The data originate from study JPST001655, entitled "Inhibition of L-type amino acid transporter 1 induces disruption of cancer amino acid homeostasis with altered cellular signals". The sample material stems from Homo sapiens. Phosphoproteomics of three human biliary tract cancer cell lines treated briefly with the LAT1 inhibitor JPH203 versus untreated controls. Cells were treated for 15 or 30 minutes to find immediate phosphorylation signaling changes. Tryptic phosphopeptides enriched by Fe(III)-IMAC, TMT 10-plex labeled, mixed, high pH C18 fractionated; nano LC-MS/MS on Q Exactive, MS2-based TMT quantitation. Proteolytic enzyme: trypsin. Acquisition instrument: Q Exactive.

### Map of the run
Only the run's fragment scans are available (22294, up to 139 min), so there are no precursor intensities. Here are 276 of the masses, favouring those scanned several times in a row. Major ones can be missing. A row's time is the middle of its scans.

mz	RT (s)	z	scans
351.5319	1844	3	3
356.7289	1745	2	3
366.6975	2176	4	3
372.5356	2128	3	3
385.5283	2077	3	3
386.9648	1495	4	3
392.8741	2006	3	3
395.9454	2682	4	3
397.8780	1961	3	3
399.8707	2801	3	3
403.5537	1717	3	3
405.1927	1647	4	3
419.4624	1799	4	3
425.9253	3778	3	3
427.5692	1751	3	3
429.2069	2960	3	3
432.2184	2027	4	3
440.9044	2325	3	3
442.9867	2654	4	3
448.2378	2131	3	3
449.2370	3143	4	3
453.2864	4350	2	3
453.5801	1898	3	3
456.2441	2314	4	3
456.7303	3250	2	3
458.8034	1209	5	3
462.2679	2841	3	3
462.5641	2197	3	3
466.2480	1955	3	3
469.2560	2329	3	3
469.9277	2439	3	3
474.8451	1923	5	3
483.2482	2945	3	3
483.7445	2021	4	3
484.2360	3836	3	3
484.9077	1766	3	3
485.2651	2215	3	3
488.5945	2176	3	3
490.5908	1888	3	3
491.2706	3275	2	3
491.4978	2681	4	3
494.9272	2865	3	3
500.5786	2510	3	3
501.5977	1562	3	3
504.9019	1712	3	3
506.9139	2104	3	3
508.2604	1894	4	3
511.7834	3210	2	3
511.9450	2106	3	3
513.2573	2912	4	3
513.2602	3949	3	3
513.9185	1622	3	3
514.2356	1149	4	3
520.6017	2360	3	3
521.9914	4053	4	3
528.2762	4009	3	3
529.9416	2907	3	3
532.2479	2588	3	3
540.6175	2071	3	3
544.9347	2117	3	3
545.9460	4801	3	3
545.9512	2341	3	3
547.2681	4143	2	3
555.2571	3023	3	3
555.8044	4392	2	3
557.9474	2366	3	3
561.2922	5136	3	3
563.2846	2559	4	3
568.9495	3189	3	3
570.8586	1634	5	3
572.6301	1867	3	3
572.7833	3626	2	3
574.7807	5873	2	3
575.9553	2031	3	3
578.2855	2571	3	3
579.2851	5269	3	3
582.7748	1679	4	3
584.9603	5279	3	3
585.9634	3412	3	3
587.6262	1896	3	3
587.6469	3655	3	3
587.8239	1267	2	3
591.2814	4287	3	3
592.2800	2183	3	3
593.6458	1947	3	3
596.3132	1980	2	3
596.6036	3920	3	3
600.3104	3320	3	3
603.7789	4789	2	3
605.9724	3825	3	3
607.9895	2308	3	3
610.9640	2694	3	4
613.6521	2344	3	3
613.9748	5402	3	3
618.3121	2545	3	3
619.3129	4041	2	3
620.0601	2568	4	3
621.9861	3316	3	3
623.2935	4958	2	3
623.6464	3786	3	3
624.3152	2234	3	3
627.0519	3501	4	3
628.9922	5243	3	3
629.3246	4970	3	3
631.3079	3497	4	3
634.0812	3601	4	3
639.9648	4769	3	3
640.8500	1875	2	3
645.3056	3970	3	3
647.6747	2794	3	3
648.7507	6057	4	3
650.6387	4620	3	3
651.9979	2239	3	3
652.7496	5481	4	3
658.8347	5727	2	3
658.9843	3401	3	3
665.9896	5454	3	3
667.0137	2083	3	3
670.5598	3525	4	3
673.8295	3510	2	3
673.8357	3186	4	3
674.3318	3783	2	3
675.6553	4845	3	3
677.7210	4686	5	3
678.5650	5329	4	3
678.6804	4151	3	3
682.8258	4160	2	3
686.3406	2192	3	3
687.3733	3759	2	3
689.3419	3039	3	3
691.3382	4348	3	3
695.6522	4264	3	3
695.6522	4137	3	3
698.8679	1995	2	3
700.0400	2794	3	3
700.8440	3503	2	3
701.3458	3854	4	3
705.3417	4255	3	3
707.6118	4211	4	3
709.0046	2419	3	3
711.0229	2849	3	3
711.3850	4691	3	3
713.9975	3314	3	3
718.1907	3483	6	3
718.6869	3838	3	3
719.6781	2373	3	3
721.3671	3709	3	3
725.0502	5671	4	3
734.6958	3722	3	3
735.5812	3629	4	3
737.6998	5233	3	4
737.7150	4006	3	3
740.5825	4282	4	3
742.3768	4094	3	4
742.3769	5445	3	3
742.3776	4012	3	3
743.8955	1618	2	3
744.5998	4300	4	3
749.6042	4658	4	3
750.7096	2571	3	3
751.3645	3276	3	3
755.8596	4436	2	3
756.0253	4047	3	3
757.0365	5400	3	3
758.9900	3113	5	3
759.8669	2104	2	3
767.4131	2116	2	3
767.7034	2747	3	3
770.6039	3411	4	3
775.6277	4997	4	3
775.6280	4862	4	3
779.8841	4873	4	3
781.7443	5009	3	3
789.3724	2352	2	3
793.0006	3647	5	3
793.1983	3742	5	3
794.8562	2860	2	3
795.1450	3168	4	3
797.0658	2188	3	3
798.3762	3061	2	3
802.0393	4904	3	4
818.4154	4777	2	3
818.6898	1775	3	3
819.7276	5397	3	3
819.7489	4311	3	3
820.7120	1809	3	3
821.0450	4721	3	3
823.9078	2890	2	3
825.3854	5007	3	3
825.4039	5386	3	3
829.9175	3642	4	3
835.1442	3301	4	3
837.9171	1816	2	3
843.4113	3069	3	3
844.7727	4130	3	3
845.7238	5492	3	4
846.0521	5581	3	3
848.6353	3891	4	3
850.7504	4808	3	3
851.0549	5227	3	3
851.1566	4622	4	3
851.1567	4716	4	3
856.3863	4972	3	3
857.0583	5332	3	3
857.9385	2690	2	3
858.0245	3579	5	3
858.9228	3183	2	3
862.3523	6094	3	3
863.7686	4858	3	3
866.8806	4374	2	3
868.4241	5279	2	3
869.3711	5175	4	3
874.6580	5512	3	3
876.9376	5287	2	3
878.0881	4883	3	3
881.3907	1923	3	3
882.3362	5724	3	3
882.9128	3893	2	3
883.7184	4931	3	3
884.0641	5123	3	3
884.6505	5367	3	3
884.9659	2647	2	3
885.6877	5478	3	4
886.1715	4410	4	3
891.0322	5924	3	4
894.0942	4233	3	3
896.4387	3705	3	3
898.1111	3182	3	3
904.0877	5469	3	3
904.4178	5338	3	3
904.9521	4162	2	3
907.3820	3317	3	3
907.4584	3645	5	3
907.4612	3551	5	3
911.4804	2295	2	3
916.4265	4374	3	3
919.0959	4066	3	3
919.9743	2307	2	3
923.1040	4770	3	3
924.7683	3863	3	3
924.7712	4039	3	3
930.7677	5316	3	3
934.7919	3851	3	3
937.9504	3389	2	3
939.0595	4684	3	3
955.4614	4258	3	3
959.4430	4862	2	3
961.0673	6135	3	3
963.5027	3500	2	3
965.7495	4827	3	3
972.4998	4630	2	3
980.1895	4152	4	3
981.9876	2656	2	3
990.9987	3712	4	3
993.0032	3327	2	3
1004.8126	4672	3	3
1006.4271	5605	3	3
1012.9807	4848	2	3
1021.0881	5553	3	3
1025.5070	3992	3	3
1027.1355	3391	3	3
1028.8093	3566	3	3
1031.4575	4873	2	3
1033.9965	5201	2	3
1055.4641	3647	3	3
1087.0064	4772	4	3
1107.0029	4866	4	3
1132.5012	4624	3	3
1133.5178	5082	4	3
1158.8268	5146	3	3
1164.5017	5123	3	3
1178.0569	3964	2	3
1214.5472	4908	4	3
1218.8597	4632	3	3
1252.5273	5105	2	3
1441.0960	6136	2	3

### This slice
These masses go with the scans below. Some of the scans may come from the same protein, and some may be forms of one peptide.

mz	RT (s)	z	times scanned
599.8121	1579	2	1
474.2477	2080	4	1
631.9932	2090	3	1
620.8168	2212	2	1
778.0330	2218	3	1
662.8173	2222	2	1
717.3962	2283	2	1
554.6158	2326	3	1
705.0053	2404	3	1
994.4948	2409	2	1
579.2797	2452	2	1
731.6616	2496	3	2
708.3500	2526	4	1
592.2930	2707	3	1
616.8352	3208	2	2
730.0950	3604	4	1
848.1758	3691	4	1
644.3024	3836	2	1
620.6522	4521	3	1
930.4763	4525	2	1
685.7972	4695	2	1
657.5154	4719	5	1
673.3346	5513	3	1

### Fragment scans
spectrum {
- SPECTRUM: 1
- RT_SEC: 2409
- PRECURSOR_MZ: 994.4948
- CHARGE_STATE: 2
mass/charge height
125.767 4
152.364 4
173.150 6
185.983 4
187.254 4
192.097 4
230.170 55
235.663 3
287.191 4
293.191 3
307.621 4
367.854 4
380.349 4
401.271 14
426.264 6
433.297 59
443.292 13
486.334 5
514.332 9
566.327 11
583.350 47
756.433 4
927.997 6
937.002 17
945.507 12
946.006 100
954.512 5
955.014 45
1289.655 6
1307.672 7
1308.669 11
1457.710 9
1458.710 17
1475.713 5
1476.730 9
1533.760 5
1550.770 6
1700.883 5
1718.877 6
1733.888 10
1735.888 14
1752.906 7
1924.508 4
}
Annotation:
433.297,y2 +GK[TMT6plex]
1307.672,y12
287.191,b1 +[TMT6plex]-G
443.292,b2 +R
514.332,b3 +A
1289.655,y12-18
426.264,b2-17
583.350,b4-98
1457.710,b14-98
486.334,a3
945.507,precursor-98^2
230.170,whole tag
1308.669,y12 iso1
Top hit: [TMT6plex]-GRAS[Phospho]PGGVSTSSSDGK[TMT6plex], favoured, 80%

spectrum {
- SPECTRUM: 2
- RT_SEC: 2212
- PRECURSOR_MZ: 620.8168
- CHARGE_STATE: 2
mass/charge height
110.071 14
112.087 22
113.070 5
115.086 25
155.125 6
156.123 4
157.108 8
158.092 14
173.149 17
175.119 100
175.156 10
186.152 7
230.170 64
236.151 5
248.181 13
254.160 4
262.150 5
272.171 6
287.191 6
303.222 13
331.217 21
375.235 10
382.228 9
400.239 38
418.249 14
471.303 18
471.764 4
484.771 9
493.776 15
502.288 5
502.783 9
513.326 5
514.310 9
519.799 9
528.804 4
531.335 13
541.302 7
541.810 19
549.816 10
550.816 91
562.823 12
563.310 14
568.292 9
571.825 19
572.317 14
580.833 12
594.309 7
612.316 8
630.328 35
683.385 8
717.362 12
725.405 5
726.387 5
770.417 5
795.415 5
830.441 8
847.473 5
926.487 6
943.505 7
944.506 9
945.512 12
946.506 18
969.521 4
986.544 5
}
Annotation:
175.119,y1 +R
531.335,y4 +SLR
331.217,b1 +[TMT6plex]-T
157.108,y1-18
158.092,y1-17
513.326,y4-18
514.310,y4-17
725.405,y6-18
726.387,y6-17
400.239,b2-98
612.316,b4-98
484.771,b7-98^2
303.222,a1
571.825,precursor-98^2
112.087,immonium R-17
230.170,whole tag
Top hit: [TMT6plex]-TS[Phospho]PDSLRR, favoured, 70%; else [TMT6plex]-TSPDS[Phospho]LRR, outside chance, 25%; else [TMT6plex]-T[Phospho]SPDSLRR, outside chance, 5%
Too few site-determining ions to place the modification firmly.

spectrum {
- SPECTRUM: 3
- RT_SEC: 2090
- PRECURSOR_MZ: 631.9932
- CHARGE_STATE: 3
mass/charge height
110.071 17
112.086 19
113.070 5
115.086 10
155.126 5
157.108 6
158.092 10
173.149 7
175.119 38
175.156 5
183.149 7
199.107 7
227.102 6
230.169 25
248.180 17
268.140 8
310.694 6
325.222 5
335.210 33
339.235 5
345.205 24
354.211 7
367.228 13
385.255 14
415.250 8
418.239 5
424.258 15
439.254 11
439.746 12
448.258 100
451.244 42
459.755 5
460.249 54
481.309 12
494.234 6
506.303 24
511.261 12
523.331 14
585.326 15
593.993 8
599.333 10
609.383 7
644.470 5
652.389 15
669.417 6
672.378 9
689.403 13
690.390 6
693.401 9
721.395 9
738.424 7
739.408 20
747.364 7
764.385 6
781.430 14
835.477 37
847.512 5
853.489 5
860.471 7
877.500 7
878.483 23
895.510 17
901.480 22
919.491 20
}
Annotation:
175.119,y1 +R
385.255,y3 +PL
669.417,y5 +QR
335.210,y5^2
895.510,y7 +PE
448.258,y7^2
367.228,b1 +[TMT6plex]-H
523.331,b2 +R
310.694,b3^2 +P
157.108,y1-18
158.092,y1-17
652.389,y5-17
781.430,y6-17
877.500,y7-18
878.483,y7-17
439.254,y7-18^2
439.746,y7-17^2
506.303,b2-17
689.403,b4-98
345.205,b4-98^2
901.480,b6-98
451.244,b6-98^2
339.235,a1
599.333,precursor-98^3
199.107,int PE-28
227.102,int PE
511.261,int PEQR
721.395,int PEQRPL
110.071,immonium H
112.086,immonium R-17
230.169,whole tag
Top hit: [TMT6plex]-HRPS[Phospho]PDPEQRPLR, secure, 99%

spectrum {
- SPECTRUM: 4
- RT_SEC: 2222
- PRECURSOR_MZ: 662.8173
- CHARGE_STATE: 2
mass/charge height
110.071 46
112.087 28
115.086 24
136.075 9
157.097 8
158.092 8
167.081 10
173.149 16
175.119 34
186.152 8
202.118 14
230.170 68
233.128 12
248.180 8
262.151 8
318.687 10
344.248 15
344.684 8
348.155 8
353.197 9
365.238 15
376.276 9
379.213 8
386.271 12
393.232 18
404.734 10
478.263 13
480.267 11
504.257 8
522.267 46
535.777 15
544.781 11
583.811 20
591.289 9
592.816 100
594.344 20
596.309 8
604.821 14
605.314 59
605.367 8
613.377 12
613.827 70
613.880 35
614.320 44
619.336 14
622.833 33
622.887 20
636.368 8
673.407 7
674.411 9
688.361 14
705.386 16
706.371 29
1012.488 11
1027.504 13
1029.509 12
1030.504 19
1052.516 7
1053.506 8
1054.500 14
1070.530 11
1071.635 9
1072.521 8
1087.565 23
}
Annotation:
175.119,y1 +R
262.151,y2 +S
522.267,y4 +PY
393.232,b1 +[TMT6plex]-Y
480.267,b2 +S
636.368,b3 +R
158.092,y1-17
504.257,y4-18
591.289,y5-98
619.336,b3-17
705.386,b4-98
353.197,b4-98^2
365.238,a1
613.827,precursor-98^2
348.155,int PYS
112.087,immonium R-17
136.075,immonium Y
230.170,whole tag
Top hit: [TMT6plex]-YSRS[Phospho]PYSR, secure, 99%

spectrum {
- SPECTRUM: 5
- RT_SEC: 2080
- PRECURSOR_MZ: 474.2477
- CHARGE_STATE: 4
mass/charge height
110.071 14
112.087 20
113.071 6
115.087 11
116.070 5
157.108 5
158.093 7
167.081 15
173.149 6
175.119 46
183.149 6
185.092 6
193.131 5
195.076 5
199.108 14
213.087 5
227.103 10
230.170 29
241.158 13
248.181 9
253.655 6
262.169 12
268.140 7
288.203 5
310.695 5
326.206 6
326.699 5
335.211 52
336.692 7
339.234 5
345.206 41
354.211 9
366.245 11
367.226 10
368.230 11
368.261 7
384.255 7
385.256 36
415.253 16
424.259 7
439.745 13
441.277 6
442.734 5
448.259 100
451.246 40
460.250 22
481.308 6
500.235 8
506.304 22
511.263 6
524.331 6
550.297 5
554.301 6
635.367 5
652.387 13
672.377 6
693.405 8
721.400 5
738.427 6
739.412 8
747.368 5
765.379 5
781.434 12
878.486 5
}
Same neutral mass as scan 3, in a different charge state and at about the same time. Shared peaks include that scan's b1, b3^2, y1, y3, y5^2 and y7^2.
Annotation:
175.119,y1 +R
288.203,y2 +L
385.256,y3 +P
193.131,y3^2
335.211,y5^2 +QR
448.259,y7^2 +PE
554.301,y9^2 +PD
367.226,b1 +[TMT6plex]-H
262.169,b2^2 +R
310.695,b3^2 +P
500.235,b6^2 +S[Phospho]PD
157.108,y1-18
158.093,y1-17
368.230,y3-17
524.331,y4-17
652.387,y5-17
326.699,y5-17^2
781.434,y6-17
878.486,y7-17
439.745,y7-17^2
506.304,b2-17
253.655,b2-17^2
345.206,b4-98^2
451.246,b6-98^2
339.234,a1
185.092,int PD-28
199.108,int PE-28
213.087,int PD
227.103,int PE
511.263,int PEQR
721.400,int PEQRPL
110.071,immonium H
112.087,immonium R-17
230.170,whole tag
Top hit: [TMT6plex]-HRPS[Phospho]PDPEQRPLR, secure, 99%

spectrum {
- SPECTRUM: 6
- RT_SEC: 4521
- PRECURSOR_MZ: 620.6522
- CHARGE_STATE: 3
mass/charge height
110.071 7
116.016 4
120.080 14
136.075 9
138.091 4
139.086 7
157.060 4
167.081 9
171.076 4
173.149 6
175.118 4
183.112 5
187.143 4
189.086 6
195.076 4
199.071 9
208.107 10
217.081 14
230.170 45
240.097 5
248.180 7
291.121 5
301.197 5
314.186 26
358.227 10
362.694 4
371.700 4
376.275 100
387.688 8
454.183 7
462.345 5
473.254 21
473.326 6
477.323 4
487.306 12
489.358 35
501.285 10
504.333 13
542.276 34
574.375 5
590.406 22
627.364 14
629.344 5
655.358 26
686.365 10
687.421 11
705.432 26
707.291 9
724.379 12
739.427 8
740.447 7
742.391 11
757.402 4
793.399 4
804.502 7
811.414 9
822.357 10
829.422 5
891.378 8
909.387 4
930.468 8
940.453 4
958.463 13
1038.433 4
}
Annotation:
376.275,y1 +K[TMT6plex]
489.358,y2 +L
590.406,y3 +T
705.432,y4 +D
804.502,y5 +V
358.227,b1 +[TMT6plex]-Q
473.254,b2 +D
687.421,y4-18
542.276,b3-98
655.358,b4-98
742.391,b5-98
822.357,b5-18
829.422,b6-98
909.387,b6-18
958.463,b7-98
1038.433,b7-18
930.468,precursor^2
189.086,int SE-28
199.071,int SE-18
217.081,int SE
230.170,whole tag
Top hit: [TMT6plex]-QDS[Phospho]LSSEVDTLK[TMT6plex], secure, 99%

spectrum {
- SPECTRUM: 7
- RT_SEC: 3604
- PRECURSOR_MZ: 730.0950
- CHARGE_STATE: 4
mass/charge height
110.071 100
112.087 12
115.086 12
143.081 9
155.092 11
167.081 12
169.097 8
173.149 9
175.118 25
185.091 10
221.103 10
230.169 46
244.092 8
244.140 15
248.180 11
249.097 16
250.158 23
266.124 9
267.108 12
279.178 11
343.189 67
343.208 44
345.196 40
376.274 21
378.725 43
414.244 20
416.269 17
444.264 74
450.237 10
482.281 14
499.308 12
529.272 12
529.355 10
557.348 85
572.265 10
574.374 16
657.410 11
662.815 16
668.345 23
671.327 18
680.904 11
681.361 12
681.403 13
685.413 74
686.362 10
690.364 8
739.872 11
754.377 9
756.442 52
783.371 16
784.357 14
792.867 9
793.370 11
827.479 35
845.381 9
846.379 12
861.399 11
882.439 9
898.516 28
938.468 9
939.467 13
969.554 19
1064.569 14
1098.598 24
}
Annotation:
175.118,y1 +R
345.196,b1 +[TMT6plex]-D
444.264,b2 +V
557.348,b3 +L
756.442,b5 +QA
827.479,b6 +A
898.516,b7 +A
969.554,b8 +A
1098.598,b9 +E
739.872,b12^2 +HQD
244.140,y2-98
499.308,y4-98
250.158,y4-98^2
343.189,y6-98^2
450.237,y8-98^2
671.327,y12-98^2
792.867,y14-98^2
861.399,y15-98^2
416.269,a2
529.355,a3
115.086,int AA-28
143.081,int AA
244.092,int QD
249.097,int EH-18
266.124,int HQ
267.108,int EH
110.071,immonium H
112.087,immonium R-17
230.169,whole tag
793.370,y14-98^2 iso1
Top hit: [TMT6plex]-DVLQAAAAEHQDQGQEVN[Deamidated]GEVRS[Phospho]R, probable, 90%

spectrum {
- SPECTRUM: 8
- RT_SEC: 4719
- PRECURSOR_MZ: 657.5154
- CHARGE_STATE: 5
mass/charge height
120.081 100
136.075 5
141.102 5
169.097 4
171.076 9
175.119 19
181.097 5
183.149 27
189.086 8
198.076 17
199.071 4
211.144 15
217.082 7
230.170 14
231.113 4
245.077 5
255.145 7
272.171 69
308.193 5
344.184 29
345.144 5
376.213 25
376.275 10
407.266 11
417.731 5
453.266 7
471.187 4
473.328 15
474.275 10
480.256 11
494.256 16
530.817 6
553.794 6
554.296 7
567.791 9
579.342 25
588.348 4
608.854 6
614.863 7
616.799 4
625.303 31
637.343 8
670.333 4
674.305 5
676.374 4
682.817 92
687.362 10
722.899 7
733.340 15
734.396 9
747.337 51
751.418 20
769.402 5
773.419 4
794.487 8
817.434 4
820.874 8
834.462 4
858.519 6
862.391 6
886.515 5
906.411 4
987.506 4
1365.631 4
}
Annotation:
175.119,y1 +R
272.171,y2 +P
751.418,y6
376.213,y6^2
687.362,b4
344.184,b4^2
987.506,b7 +VSN
494.256,b7^2
567.791,b8^2 +F
625.303,b9^2 +D
682.817,b10^2 +D
747.337,b11^2 +E
820.874,b12^2 +F
255.145,y2-17
637.343,y5-17
734.396,y6-17
834.462,y7-98
417.731,y7-98^2
474.275,y8-98^2
530.817,y9-98^2
579.342,y10-98^2
614.863,y11-98^2
722.899,y13-98^2
773.419,y14-98^2
670.333,b4-17
769.402,b5-17
674.305,b10-17^2
862.391,b13-18^2
141.102,int AP-28
169.097,int AP
171.076,int TS-18
183.149,int PI-28
189.086,int TS
199.071,int SE-18
211.144,int PI
217.082,int SE
245.077,int ED
480.256,int PPRE
120.081,immonium F
230.170,whole tag
Top hit: [TMT6plex]-GREDVSNFDDEFTSEAPILT[Phospho]PPREPR, secure, 99%

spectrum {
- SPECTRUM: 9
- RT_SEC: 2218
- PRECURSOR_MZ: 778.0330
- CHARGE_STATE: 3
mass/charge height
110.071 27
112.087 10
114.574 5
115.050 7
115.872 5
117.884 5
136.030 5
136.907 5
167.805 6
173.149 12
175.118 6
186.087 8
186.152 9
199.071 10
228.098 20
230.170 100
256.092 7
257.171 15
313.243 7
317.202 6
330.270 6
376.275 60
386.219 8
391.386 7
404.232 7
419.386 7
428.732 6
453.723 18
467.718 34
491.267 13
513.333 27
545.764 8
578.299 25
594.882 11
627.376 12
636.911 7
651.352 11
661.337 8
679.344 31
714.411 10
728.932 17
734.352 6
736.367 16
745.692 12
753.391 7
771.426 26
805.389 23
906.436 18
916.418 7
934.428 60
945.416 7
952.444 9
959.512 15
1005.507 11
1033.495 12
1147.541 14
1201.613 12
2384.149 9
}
Annotation:
376.275,y1 +K[TMT6plex]
513.333,y2 +H
257.171,y2^2
627.376,y3 +N
714.411,y4 +S
771.426,y5 +G
386.219,y5^2
959.512,y7 +ST
1201.613,y10 +GGQ
317.202,b1 +[TMT6plex]-S
404.232,b2 +S
491.267,b3 +S
578.299,b4 +S
679.344,b5 +T
736.367,b6 +G
661.337,b5-18
805.389,b7-98
934.428,b8-98
1033.495,b9-98
1147.541,b11-98
651.352,a5
115.050,int GG
186.087,int GQ
110.071,immonium H
230.170,whole tag
Top hit: [TMT6plex]-SSSSTGS[Phospho]EVGGQSTGSNHK[TMT6plex], secure, 99%

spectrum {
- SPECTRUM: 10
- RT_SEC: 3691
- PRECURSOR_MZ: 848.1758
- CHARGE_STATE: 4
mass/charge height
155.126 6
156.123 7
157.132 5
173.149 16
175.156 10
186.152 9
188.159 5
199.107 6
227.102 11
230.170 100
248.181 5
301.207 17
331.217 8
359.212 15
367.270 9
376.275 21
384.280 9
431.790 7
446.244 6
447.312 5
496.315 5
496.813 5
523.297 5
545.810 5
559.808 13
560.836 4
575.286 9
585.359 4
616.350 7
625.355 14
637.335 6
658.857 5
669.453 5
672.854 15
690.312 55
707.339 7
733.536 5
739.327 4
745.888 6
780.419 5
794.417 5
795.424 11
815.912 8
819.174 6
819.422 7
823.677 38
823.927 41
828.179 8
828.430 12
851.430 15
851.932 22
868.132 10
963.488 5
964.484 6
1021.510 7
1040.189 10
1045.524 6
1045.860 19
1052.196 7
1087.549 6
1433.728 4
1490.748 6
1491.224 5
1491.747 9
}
Annotation: none
Top hit: no reliable match

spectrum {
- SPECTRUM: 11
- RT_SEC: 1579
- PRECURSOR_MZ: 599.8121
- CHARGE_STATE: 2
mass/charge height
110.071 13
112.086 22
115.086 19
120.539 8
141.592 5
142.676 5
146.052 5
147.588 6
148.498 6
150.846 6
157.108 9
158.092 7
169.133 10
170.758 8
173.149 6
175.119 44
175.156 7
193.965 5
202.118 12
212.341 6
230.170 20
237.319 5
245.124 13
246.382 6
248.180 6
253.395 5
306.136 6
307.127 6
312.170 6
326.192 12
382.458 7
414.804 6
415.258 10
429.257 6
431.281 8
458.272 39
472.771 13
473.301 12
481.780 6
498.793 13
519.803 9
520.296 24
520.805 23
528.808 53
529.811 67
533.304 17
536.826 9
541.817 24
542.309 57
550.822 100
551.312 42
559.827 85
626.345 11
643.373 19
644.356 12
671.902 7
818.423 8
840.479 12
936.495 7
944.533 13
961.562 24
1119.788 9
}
Annotation: none
Top hit: unassigned

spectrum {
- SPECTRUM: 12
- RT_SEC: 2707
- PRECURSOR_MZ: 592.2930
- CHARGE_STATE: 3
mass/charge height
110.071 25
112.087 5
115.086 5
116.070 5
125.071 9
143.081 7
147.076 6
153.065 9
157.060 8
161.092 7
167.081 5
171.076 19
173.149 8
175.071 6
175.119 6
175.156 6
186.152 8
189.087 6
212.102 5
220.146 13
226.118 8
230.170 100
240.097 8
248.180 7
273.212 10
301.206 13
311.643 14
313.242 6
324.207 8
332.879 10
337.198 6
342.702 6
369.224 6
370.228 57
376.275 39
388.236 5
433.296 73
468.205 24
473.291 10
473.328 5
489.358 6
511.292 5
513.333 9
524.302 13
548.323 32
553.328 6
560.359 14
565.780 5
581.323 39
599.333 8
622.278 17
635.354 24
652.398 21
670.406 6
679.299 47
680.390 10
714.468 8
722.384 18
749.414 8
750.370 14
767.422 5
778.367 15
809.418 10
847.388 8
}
Annotation:
376.275,y1 +K[TMT6plex]
433.296,y2 +G
548.323,y3 +D
635.354,y4 +S
722.384,y5 +S
809.418,y6 +S
301.206,b1 +[TMT6plex]-A
468.205,b2 +S[Phospho]
622.278,b4 +PG
679.299,b5 +G
778.367,b6 +V
370.228,b2-98
524.302,b4-98
581.323,b5-98
680.390,b6-98
767.422,b7-98
847.388,b7-18
273.212,a1
750.370,a6
147.076,int SS-28
157.060,int SS-18
161.092,int ST-28
171.076,int ST-18
175.071,int SS
189.087,int ST
212.102,int PGG
230.170,whole tag
Top hit: [TMT6plex]-AS[Phospho]PGGVSTSSSDGK[TMT6plex], secure, 99%

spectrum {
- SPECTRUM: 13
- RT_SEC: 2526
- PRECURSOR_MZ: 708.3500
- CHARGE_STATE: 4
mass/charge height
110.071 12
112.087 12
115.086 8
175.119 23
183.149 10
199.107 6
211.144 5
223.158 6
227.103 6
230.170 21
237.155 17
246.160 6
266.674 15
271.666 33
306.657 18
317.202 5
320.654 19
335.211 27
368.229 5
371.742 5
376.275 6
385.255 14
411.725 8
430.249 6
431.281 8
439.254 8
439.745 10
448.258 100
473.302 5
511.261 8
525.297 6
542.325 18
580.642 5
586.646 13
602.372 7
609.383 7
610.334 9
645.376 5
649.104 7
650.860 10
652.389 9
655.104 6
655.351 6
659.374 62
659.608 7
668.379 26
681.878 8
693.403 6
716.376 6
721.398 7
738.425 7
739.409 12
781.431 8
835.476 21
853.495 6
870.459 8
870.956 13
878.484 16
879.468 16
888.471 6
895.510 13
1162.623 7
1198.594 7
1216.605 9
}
Against scan 5, the neutral mass is about 936.41 Da heavier. The peaks in common include that scan's y1, y3, y5^2 and y7^2.
Annotation:
175.119,y1 +R
385.255,y3 +PL
335.211,y5^2 +QR
895.510,y7 +PE
448.258,y7^2
317.202,b1 +[TMT6plex]-S
473.302,b2 +R
237.155,b2^2
320.654,b3^2 +S[Phospho]
368.229,y3-17
652.389,y5-17
781.431,y6-17
878.484,y7-17
439.254,y7-18^2
439.745,y7-17^2
542.325,b3-98
271.666,b3-98^2
183.149,int PI-28
199.107,int PE-28
211.144,int PI
227.103,int PE
511.261,int PEQR
721.398,int PEQRPL
110.071,immonium H
112.087,immonium R-17
230.170,whole tag
Top hit: [TMT6plex]-SRS[Phospho]PITTNHRPS[Phospho]PDPEQRPLR, favoured, 70%; else [TMT6plex]-SRS[Phospho]PITT[Phospho]NHRPSPDPEQRPLR, outside chance, 15%; else [TMT6plex]-SRS[Phospho]PIT[Phospho]TNHRPSPDPEQRPLR, outside chance, 5%
Too few site-determining ions to place the modification firmly.

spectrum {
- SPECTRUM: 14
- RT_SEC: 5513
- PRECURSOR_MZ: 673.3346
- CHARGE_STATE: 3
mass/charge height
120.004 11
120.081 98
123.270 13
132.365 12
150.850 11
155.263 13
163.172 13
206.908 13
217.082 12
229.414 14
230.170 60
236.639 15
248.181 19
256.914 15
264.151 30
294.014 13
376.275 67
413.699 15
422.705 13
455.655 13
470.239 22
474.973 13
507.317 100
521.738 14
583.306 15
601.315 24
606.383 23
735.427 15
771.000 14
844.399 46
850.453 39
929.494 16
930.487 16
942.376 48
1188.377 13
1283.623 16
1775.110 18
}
Annotation:
376.275,y1 +K[TMT6plex]
507.317,y2 +M
606.383,y3 +V
735.427,y4 +E
850.453,y5 +D
942.376,b6
601.315,b4-98
844.399,b6-98
230.170,whole tag
Top hit: [TMT6plex]-SSS[Phospho]QENLLDEVMK[TMT6plex], uncertain, 40%; else [TMT6plex]-SS[Phospho]SQENLLDEVMK[TMT6plex], outside chance, 35%; else [TMT6plex]-S[Phospho]SSQENLLDEVMK[TMT6plex], outside chance, 20%
Too few site-determining ions to place the modification firmly.

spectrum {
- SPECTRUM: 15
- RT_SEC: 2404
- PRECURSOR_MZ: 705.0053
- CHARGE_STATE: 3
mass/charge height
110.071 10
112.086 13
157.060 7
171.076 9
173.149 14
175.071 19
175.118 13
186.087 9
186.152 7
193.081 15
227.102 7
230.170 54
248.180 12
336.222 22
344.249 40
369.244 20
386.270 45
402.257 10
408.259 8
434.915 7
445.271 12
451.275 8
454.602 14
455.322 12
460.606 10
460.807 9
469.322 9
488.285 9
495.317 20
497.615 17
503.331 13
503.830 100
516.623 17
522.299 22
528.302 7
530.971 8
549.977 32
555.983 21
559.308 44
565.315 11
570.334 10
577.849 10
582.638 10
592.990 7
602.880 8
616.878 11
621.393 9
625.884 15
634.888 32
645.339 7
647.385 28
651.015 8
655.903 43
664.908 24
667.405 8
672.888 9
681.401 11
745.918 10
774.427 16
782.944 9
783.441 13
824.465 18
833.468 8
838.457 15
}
Annotation:
193.081,y2 +SS
386.270,b1 +[TMT6plex]-R
469.322,b4^2 +PPK[TMT6plex]
175.071,y2-18
460.807,b4-17^2
503.830,b5-98^2
616.878,b7-98^2
681.401,b8-98^2
745.918,b9-98^2
774.427,b10-98^2
838.457,b11-98^2
455.322,a2
112.086,immonium R-17
230.170,whole tag
Top hit: [TMT6plex]-RPPK[TMT6plex]S[Phospho]PEEEGQM[Oxidation]SS, secure, 99%

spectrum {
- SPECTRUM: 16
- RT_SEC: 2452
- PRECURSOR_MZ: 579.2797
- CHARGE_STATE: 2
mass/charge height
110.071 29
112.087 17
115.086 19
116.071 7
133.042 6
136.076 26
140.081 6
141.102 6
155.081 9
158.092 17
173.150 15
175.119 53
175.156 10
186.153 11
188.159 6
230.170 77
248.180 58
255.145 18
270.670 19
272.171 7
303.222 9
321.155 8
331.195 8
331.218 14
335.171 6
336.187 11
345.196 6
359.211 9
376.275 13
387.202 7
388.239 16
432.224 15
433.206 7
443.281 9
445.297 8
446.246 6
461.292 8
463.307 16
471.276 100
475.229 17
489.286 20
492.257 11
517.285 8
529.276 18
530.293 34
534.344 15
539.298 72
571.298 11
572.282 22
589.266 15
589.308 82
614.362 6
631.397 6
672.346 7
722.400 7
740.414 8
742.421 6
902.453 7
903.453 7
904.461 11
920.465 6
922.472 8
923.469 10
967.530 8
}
Annotation:
175.119,y1 +R
492.257,y4 +PGY
589.308,y5 +P
331.218,b1 +[TMT6plex]-T
388.239,b2 +G
158.092,y1-17
321.155,y2-17
475.229,y4-17
572.282,y5-17
672.346,y6-98
471.276,b3-98
722.400,b6-98
303.222,a1
530.293,precursor-98^2
112.087,immonium R-17
136.076,immonium Y
230.170,whole tag
Top hit: [TMT6plex]-TGT[Phospho]PPGYR, secure, 99%

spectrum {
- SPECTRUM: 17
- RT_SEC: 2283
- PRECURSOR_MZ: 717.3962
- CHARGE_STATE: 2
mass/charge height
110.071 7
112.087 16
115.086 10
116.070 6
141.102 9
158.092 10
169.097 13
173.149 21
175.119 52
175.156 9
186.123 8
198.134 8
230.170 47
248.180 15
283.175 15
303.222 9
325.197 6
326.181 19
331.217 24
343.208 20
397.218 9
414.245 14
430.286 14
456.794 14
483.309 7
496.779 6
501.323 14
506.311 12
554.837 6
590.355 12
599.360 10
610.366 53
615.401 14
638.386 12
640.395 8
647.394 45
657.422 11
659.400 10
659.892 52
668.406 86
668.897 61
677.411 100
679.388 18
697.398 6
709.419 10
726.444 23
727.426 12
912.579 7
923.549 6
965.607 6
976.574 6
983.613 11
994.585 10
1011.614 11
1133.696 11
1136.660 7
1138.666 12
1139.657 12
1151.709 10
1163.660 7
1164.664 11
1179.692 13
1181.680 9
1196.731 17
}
Annotation:
175.119,y1 +R
343.208,y3 +PA
414.245,y4 +A
610.366,y6 +PV
331.217,b1 +[TMT6plex]-T
430.286,b2 +V
501.323,b3 +A
657.422,b4 +R
158.092,y1-17
325.197,y3-18
326.181,y3-17
397.218,y4-17
679.388,y7-98
483.309,b3-18
640.395,b4-17
726.444,b5-98
303.222,a1
668.406,precursor-98^2
112.087,immonium R-17
230.170,whole tag
Top hit: [TMT6plex]-TVARS[Phospho]PVAPAR, secure, 99%

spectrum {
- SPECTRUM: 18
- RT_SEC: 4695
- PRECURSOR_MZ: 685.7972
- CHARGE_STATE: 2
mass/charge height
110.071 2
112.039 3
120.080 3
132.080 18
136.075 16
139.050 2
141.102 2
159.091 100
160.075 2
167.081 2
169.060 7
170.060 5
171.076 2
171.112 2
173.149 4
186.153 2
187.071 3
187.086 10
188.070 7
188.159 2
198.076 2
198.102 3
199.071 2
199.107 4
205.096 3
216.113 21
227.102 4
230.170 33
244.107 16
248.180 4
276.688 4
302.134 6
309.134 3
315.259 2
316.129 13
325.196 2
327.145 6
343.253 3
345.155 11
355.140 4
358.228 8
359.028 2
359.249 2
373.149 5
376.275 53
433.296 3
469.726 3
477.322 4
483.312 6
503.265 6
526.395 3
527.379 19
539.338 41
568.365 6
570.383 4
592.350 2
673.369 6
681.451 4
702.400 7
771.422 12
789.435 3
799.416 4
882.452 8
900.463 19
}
Annotation:
376.275,y1 +K[TMT6plex]
539.338,y2 +Y
702.400,y3 +Y
187.071,b2 +[Acetyl]-SG
373.149,b3 +W
359.249,y1-17
771.422,y4-98
900.463,y5-98
169.060,b2-18
355.140,b3-18
345.155,a3
216.113,int GW-28
244.107,int GW
316.129,int WE
136.075,immonium Y
159.091,immonium W
230.170,whole tag
Top hit: [Acetyl]-SGWES[Phospho]YYK[TMT6plex], secure, 98%

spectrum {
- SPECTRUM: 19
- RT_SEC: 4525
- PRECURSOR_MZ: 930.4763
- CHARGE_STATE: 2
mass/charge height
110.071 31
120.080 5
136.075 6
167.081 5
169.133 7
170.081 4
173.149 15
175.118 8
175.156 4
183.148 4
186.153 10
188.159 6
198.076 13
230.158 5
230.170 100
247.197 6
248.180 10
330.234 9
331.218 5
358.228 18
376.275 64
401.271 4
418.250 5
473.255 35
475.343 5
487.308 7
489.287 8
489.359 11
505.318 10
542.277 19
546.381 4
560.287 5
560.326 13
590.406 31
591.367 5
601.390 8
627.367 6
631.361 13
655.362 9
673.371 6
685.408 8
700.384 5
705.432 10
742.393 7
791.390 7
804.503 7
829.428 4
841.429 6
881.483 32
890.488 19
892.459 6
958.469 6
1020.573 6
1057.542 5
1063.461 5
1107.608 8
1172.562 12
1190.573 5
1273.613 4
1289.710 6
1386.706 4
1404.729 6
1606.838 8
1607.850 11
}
The same neutral mass as scan 6, in a different charge state and at about the same time. A modification may sit on another residue here, which would move the fragments between the two sites. Shared peaks include scan 6's b1, b2, y1, y2, y3, y4 and y5.
Annotation:
376.275,y1 +K[TMT6plex]
489.359,y2 +L
590.406,y3 +T
705.432,y4 +D
804.503,y5 +V
1020.573,y7 +SE
358.228,b1 +[TMT6plex]-Q
473.255,b2 +D
560.287,b3 +S
673.371,b4 +L
1289.710,y10-98
1404.729,y11-98
542.277,b3-18
655.362,b4-18
742.393,b5-98
829.428,b6-98
958.469,b7-98
1057.542,b8-98
1172.562,b9-98
1273.613,b10-98
330.234,a1
881.483,precursor-98^2
230.170,whole tag
Top hit: [TMT6plex]-QDSLS[Phospho]SEVDTLK[TMT6plex], probable, 85%; else [TMT6plex]-QDS[Phospho]LSSEVDTLK[TMT6plex], outside chance, 10%
Too few site-determining ions to place the modification firmly.

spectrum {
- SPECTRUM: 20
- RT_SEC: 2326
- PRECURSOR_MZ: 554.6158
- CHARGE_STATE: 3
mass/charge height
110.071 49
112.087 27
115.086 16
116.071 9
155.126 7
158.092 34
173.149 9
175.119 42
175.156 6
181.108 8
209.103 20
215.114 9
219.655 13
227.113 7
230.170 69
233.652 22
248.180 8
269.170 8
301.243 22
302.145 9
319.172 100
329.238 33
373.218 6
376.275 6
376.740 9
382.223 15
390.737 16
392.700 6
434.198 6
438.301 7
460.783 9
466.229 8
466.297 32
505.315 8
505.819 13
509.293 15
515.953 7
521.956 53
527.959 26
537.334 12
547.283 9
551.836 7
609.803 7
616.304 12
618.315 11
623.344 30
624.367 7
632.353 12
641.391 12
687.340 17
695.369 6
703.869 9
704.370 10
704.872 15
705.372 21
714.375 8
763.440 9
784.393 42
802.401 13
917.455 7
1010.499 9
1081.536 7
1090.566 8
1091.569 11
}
Annotation:
175.119,y1 +R
319.172,y3 +SG
434.198,y4 +D
547.283,y5 +L
329.238,b1 +[TMT6plex]-V
466.297,b2 +H
233.652,b2^2
537.334,b3 +A
269.170,b3^2
624.367,b4 +S
390.737,b5^2 +R
158.092,y1-17
215.114,y2-17
302.145,y3-17
616.304,y6-98
687.340,y7-98
784.393,y8-98
392.700,y8-98^2
618.315,y12-98^2
763.440,b5-17
382.223,b5-17^2
509.293,b8-98^2
623.344,b10-98^2
695.369,b12-98^2
301.243,a1
438.301,a2
521.956,precursor-98^3
181.108,int HA-28
209.103,int HA
110.071,immonium H
112.087,immonium R-17
230.170,whole tag
Top hit: [TMT6plex]-VHASRPAS[Phospho]LDSGR, secure, 99%

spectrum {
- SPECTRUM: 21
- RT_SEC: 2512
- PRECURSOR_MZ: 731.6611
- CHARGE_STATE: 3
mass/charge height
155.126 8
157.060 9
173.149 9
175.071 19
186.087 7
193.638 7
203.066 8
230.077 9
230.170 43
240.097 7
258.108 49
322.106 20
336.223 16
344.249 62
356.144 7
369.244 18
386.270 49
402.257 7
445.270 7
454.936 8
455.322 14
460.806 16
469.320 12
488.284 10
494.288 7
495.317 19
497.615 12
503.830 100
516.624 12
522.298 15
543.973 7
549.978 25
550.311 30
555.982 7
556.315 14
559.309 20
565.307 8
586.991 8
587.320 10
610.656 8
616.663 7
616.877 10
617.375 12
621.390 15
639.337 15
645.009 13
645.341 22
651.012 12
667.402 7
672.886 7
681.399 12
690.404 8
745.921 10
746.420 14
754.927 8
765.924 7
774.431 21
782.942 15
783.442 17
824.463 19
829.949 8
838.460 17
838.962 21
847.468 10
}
Annotation:
386.270,b1 +[TMT6plex]-R
193.638,b1^2
469.320,b4^2 +PPK[TMT6plex]
175.071,y2-98
322.106,y3-98
460.806,b4-17^2
503.830,b5-98^2
616.877,b7-98^2
681.399,b8-98^2
745.921,b9-98^2
774.431,b10-98^2
838.460,b11-98^2
455.322,a2
356.144,int PEE
230.170,whole tag
617.375,b7-98^2 iso1
746.420,b9-98^2 iso1
838.962,b11-98^2 iso1
Top hit: [TMT6plex]-RPPK[TMT6plex]S[Phospho]PEEEGQM[Oxidation]S[Phospho]S, probable, 85%; else [TMT6plex]-RPPK[TMT6plex]S[Phospho]PEEEGQM[Oxidation]SS[Phospho], outside chance, 15%
Too few site-determining ions to place the modification firmly.

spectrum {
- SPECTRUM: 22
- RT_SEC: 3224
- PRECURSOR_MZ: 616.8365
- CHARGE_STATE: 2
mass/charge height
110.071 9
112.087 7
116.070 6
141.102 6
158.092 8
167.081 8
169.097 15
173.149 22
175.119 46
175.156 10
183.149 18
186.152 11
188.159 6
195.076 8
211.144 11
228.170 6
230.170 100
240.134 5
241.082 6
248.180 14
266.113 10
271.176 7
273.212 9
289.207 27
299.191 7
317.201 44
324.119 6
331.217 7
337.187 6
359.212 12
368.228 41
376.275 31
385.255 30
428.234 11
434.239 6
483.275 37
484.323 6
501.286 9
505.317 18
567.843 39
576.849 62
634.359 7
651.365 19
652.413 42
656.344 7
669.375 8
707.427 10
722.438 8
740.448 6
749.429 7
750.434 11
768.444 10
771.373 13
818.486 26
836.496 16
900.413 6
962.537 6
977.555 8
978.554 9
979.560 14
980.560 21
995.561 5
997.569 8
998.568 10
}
Annotation:
175.119,y1 +R
385.255,y3 +PL
484.323,y4 +V
652.413,y6 +PA
317.201,b1 +[TMT6plex]-S
158.092,y1-17
271.176,y2-17
368.228,y3-17
818.486,y8-98
483.275,b3-98
651.365,b5-98
750.434,b6-98
289.207,a1
567.843,precursor-98^2
112.087,immonium R-17
230.170,whole tag
Top hit: [TMT6plex]-SPS[Phospho]PAVPLR, probable, 95%; else [TMT6plex]-S[Phospho]PSPAVPLR, outside chance, 5%
Too few site-determining ions to place the modification firmly.

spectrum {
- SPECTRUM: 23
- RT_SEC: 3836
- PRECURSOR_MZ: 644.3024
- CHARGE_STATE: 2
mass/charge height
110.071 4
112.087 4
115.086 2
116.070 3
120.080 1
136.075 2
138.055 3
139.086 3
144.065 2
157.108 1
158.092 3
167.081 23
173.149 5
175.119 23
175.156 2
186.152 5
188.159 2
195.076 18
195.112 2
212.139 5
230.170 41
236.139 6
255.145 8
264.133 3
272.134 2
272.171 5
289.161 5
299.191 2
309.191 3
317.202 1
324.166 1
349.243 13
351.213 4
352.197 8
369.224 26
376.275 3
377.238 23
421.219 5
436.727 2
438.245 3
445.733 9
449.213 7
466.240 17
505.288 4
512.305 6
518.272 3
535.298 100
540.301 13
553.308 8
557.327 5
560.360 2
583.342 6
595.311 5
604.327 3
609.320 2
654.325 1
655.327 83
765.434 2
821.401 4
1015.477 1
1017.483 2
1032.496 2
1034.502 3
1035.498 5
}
Annotation:
175.119,y1 +R
272.171,y2 +P
369.224,y3 +P
377.238,b1 +[TMT6plex]-F
540.301,b2 +Y
655.327,b3 +D
157.108,y1-18
158.092,y1-17
255.145,y2-17
351.213,y3-18
352.197,y3-17
438.245,y4-98
535.298,y5-98
821.401,b5-98
349.243,a1
512.305,a2
595.311,precursor-98^2
195.112,int PP
112.087,immonium R-17
120.080,immonium F
136.075,immonium Y
230.170,whole tag
Top hit: [TMT6plex]-FYDPS[Phospho]PPR, secure, 99%

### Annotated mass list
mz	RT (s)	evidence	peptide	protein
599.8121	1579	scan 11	not assigned	-
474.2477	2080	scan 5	[TMT6plex]-HRPS[Phospho]PDPEQRPLR	ETV6
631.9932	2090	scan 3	[TMT6plex]-HRPS[Phospho]PDPEQRPLR	ETV6
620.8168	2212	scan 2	[TMT6plex]-TS[Phospho]PDSLRR (site uncertain)	SRSF8
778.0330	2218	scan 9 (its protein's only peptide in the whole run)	[TMT6plex]-SSSSTGS[Phospho]EVGGQSTGSNHK[TMT6plex]	TNRC6B (rests on one peptide)
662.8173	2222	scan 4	[TMT6plex]-YSRS[Phospho]PYSR	SRSF8
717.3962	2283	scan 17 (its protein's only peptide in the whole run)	[TMT6plex]-TVARS[Phospho]PVAPAR	MAFG (rests on one peptide)
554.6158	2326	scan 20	[TMT6plex]-VHASRPAS[Phospho]LDSGR	CCDC88A
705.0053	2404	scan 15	[TMT6plex]-RPPK[TMT6plex]S[Phospho]PEEEGQM[Oxidation]SS	SRSF8
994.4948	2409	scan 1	[TMT6plex]-GRAS[Phospho]PGGVSTSSSDGK[TMT6plex] (uncertain)	ATN1, if the peptide is right
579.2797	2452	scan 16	[TMT6plex]-TGT[Phospho]PPGYR	ATN1
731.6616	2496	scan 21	[TMT6plex]-RPPK[TMT6plex]S[Phospho]PEEEGQM[Oxidation]S[Phospho]S (site uncertain)	SRSF8
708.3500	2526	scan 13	[TMT6plex]-SRS[Phospho]PITTNHRPS[Phospho]PDPEQRPLR (site uncertain)	ETV6
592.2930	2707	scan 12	[TMT6plex]-AS[Phospho]PGGVSTSSSDGK[TMT6plex]	ATN1
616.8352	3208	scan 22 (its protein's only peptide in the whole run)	[TMT6plex]-SPS[Phospho]PAVPLR (site uncertain)	NFRKB (rests on one peptide)
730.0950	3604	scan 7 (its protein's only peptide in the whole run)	[TMT6plex]-DVLQAAAAEHQDQGQEVN[Deamidated]GEVRS[Phospho]R	GOLGA3 (rests on one peptide)
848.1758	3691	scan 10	not assigned	-
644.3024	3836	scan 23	[TMT6plex]-FYDPS[Phospho]PPR	CCDC88A
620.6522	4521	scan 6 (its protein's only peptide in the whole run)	[TMT6plex]-QDS[Phospho]LSSEVDTLK[TMT6plex]	GOLGA3 (rests on one peptide)
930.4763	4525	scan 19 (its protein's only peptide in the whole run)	[TMT6plex]-QDSLS[Phospho]SEVDTLK[TMT6plex] (site uncertain)	GOLGA3 (rests on one peptide)
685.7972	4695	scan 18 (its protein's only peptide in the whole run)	[Acetyl]-SGWES[Phospho]YYK[TMT6plex]	XRCC6 (rests on one peptide)
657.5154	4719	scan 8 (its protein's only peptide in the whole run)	[TMT6plex]-GREDVSNFDDEFTSEAPILT[Phospho]PPREPR	PKN2 (rests on one peptide)
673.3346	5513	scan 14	[TMT6plex]-SSS[Phospho]QENLLDEVMK[TMT6plex] (site uncertain)	CCDC88A

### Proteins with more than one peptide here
- Scans 2, 4, 15 and 21: 3 peptides of Serine/arginine-rich splicing factor 8 (SRSF8, Q9BRL6). These scans cover residues 25-32, 155-162 and 269-282 of its 282 residues.
- Scans 3, 5 and 13: 2 peptides of Transcription factor ETV6 (ETV6, P41212). These scans cover residues 182-202 of its 452 residues.
- Scans 6, 7 and 19: 2 peptides of Golgin subfamily A member 3 (GOLGA3, Q08378). These scans cover residues 363-386 and 463-474 of its 1498 residues.
- Scans 12 and 16: 2 peptides of Atrophin-1 (ATN1, P54259). These scans cover residues 33-46 and 667-674 of its 1190 residues. Scan 1 may belong here too.
- Scans 14, 20 and 23: 3 peptides of Girdin (CCDC88A, Q3V6T2). These scans cover residues 1383-1390, 1580-1592 and 1700-1712 of its 1871 residues.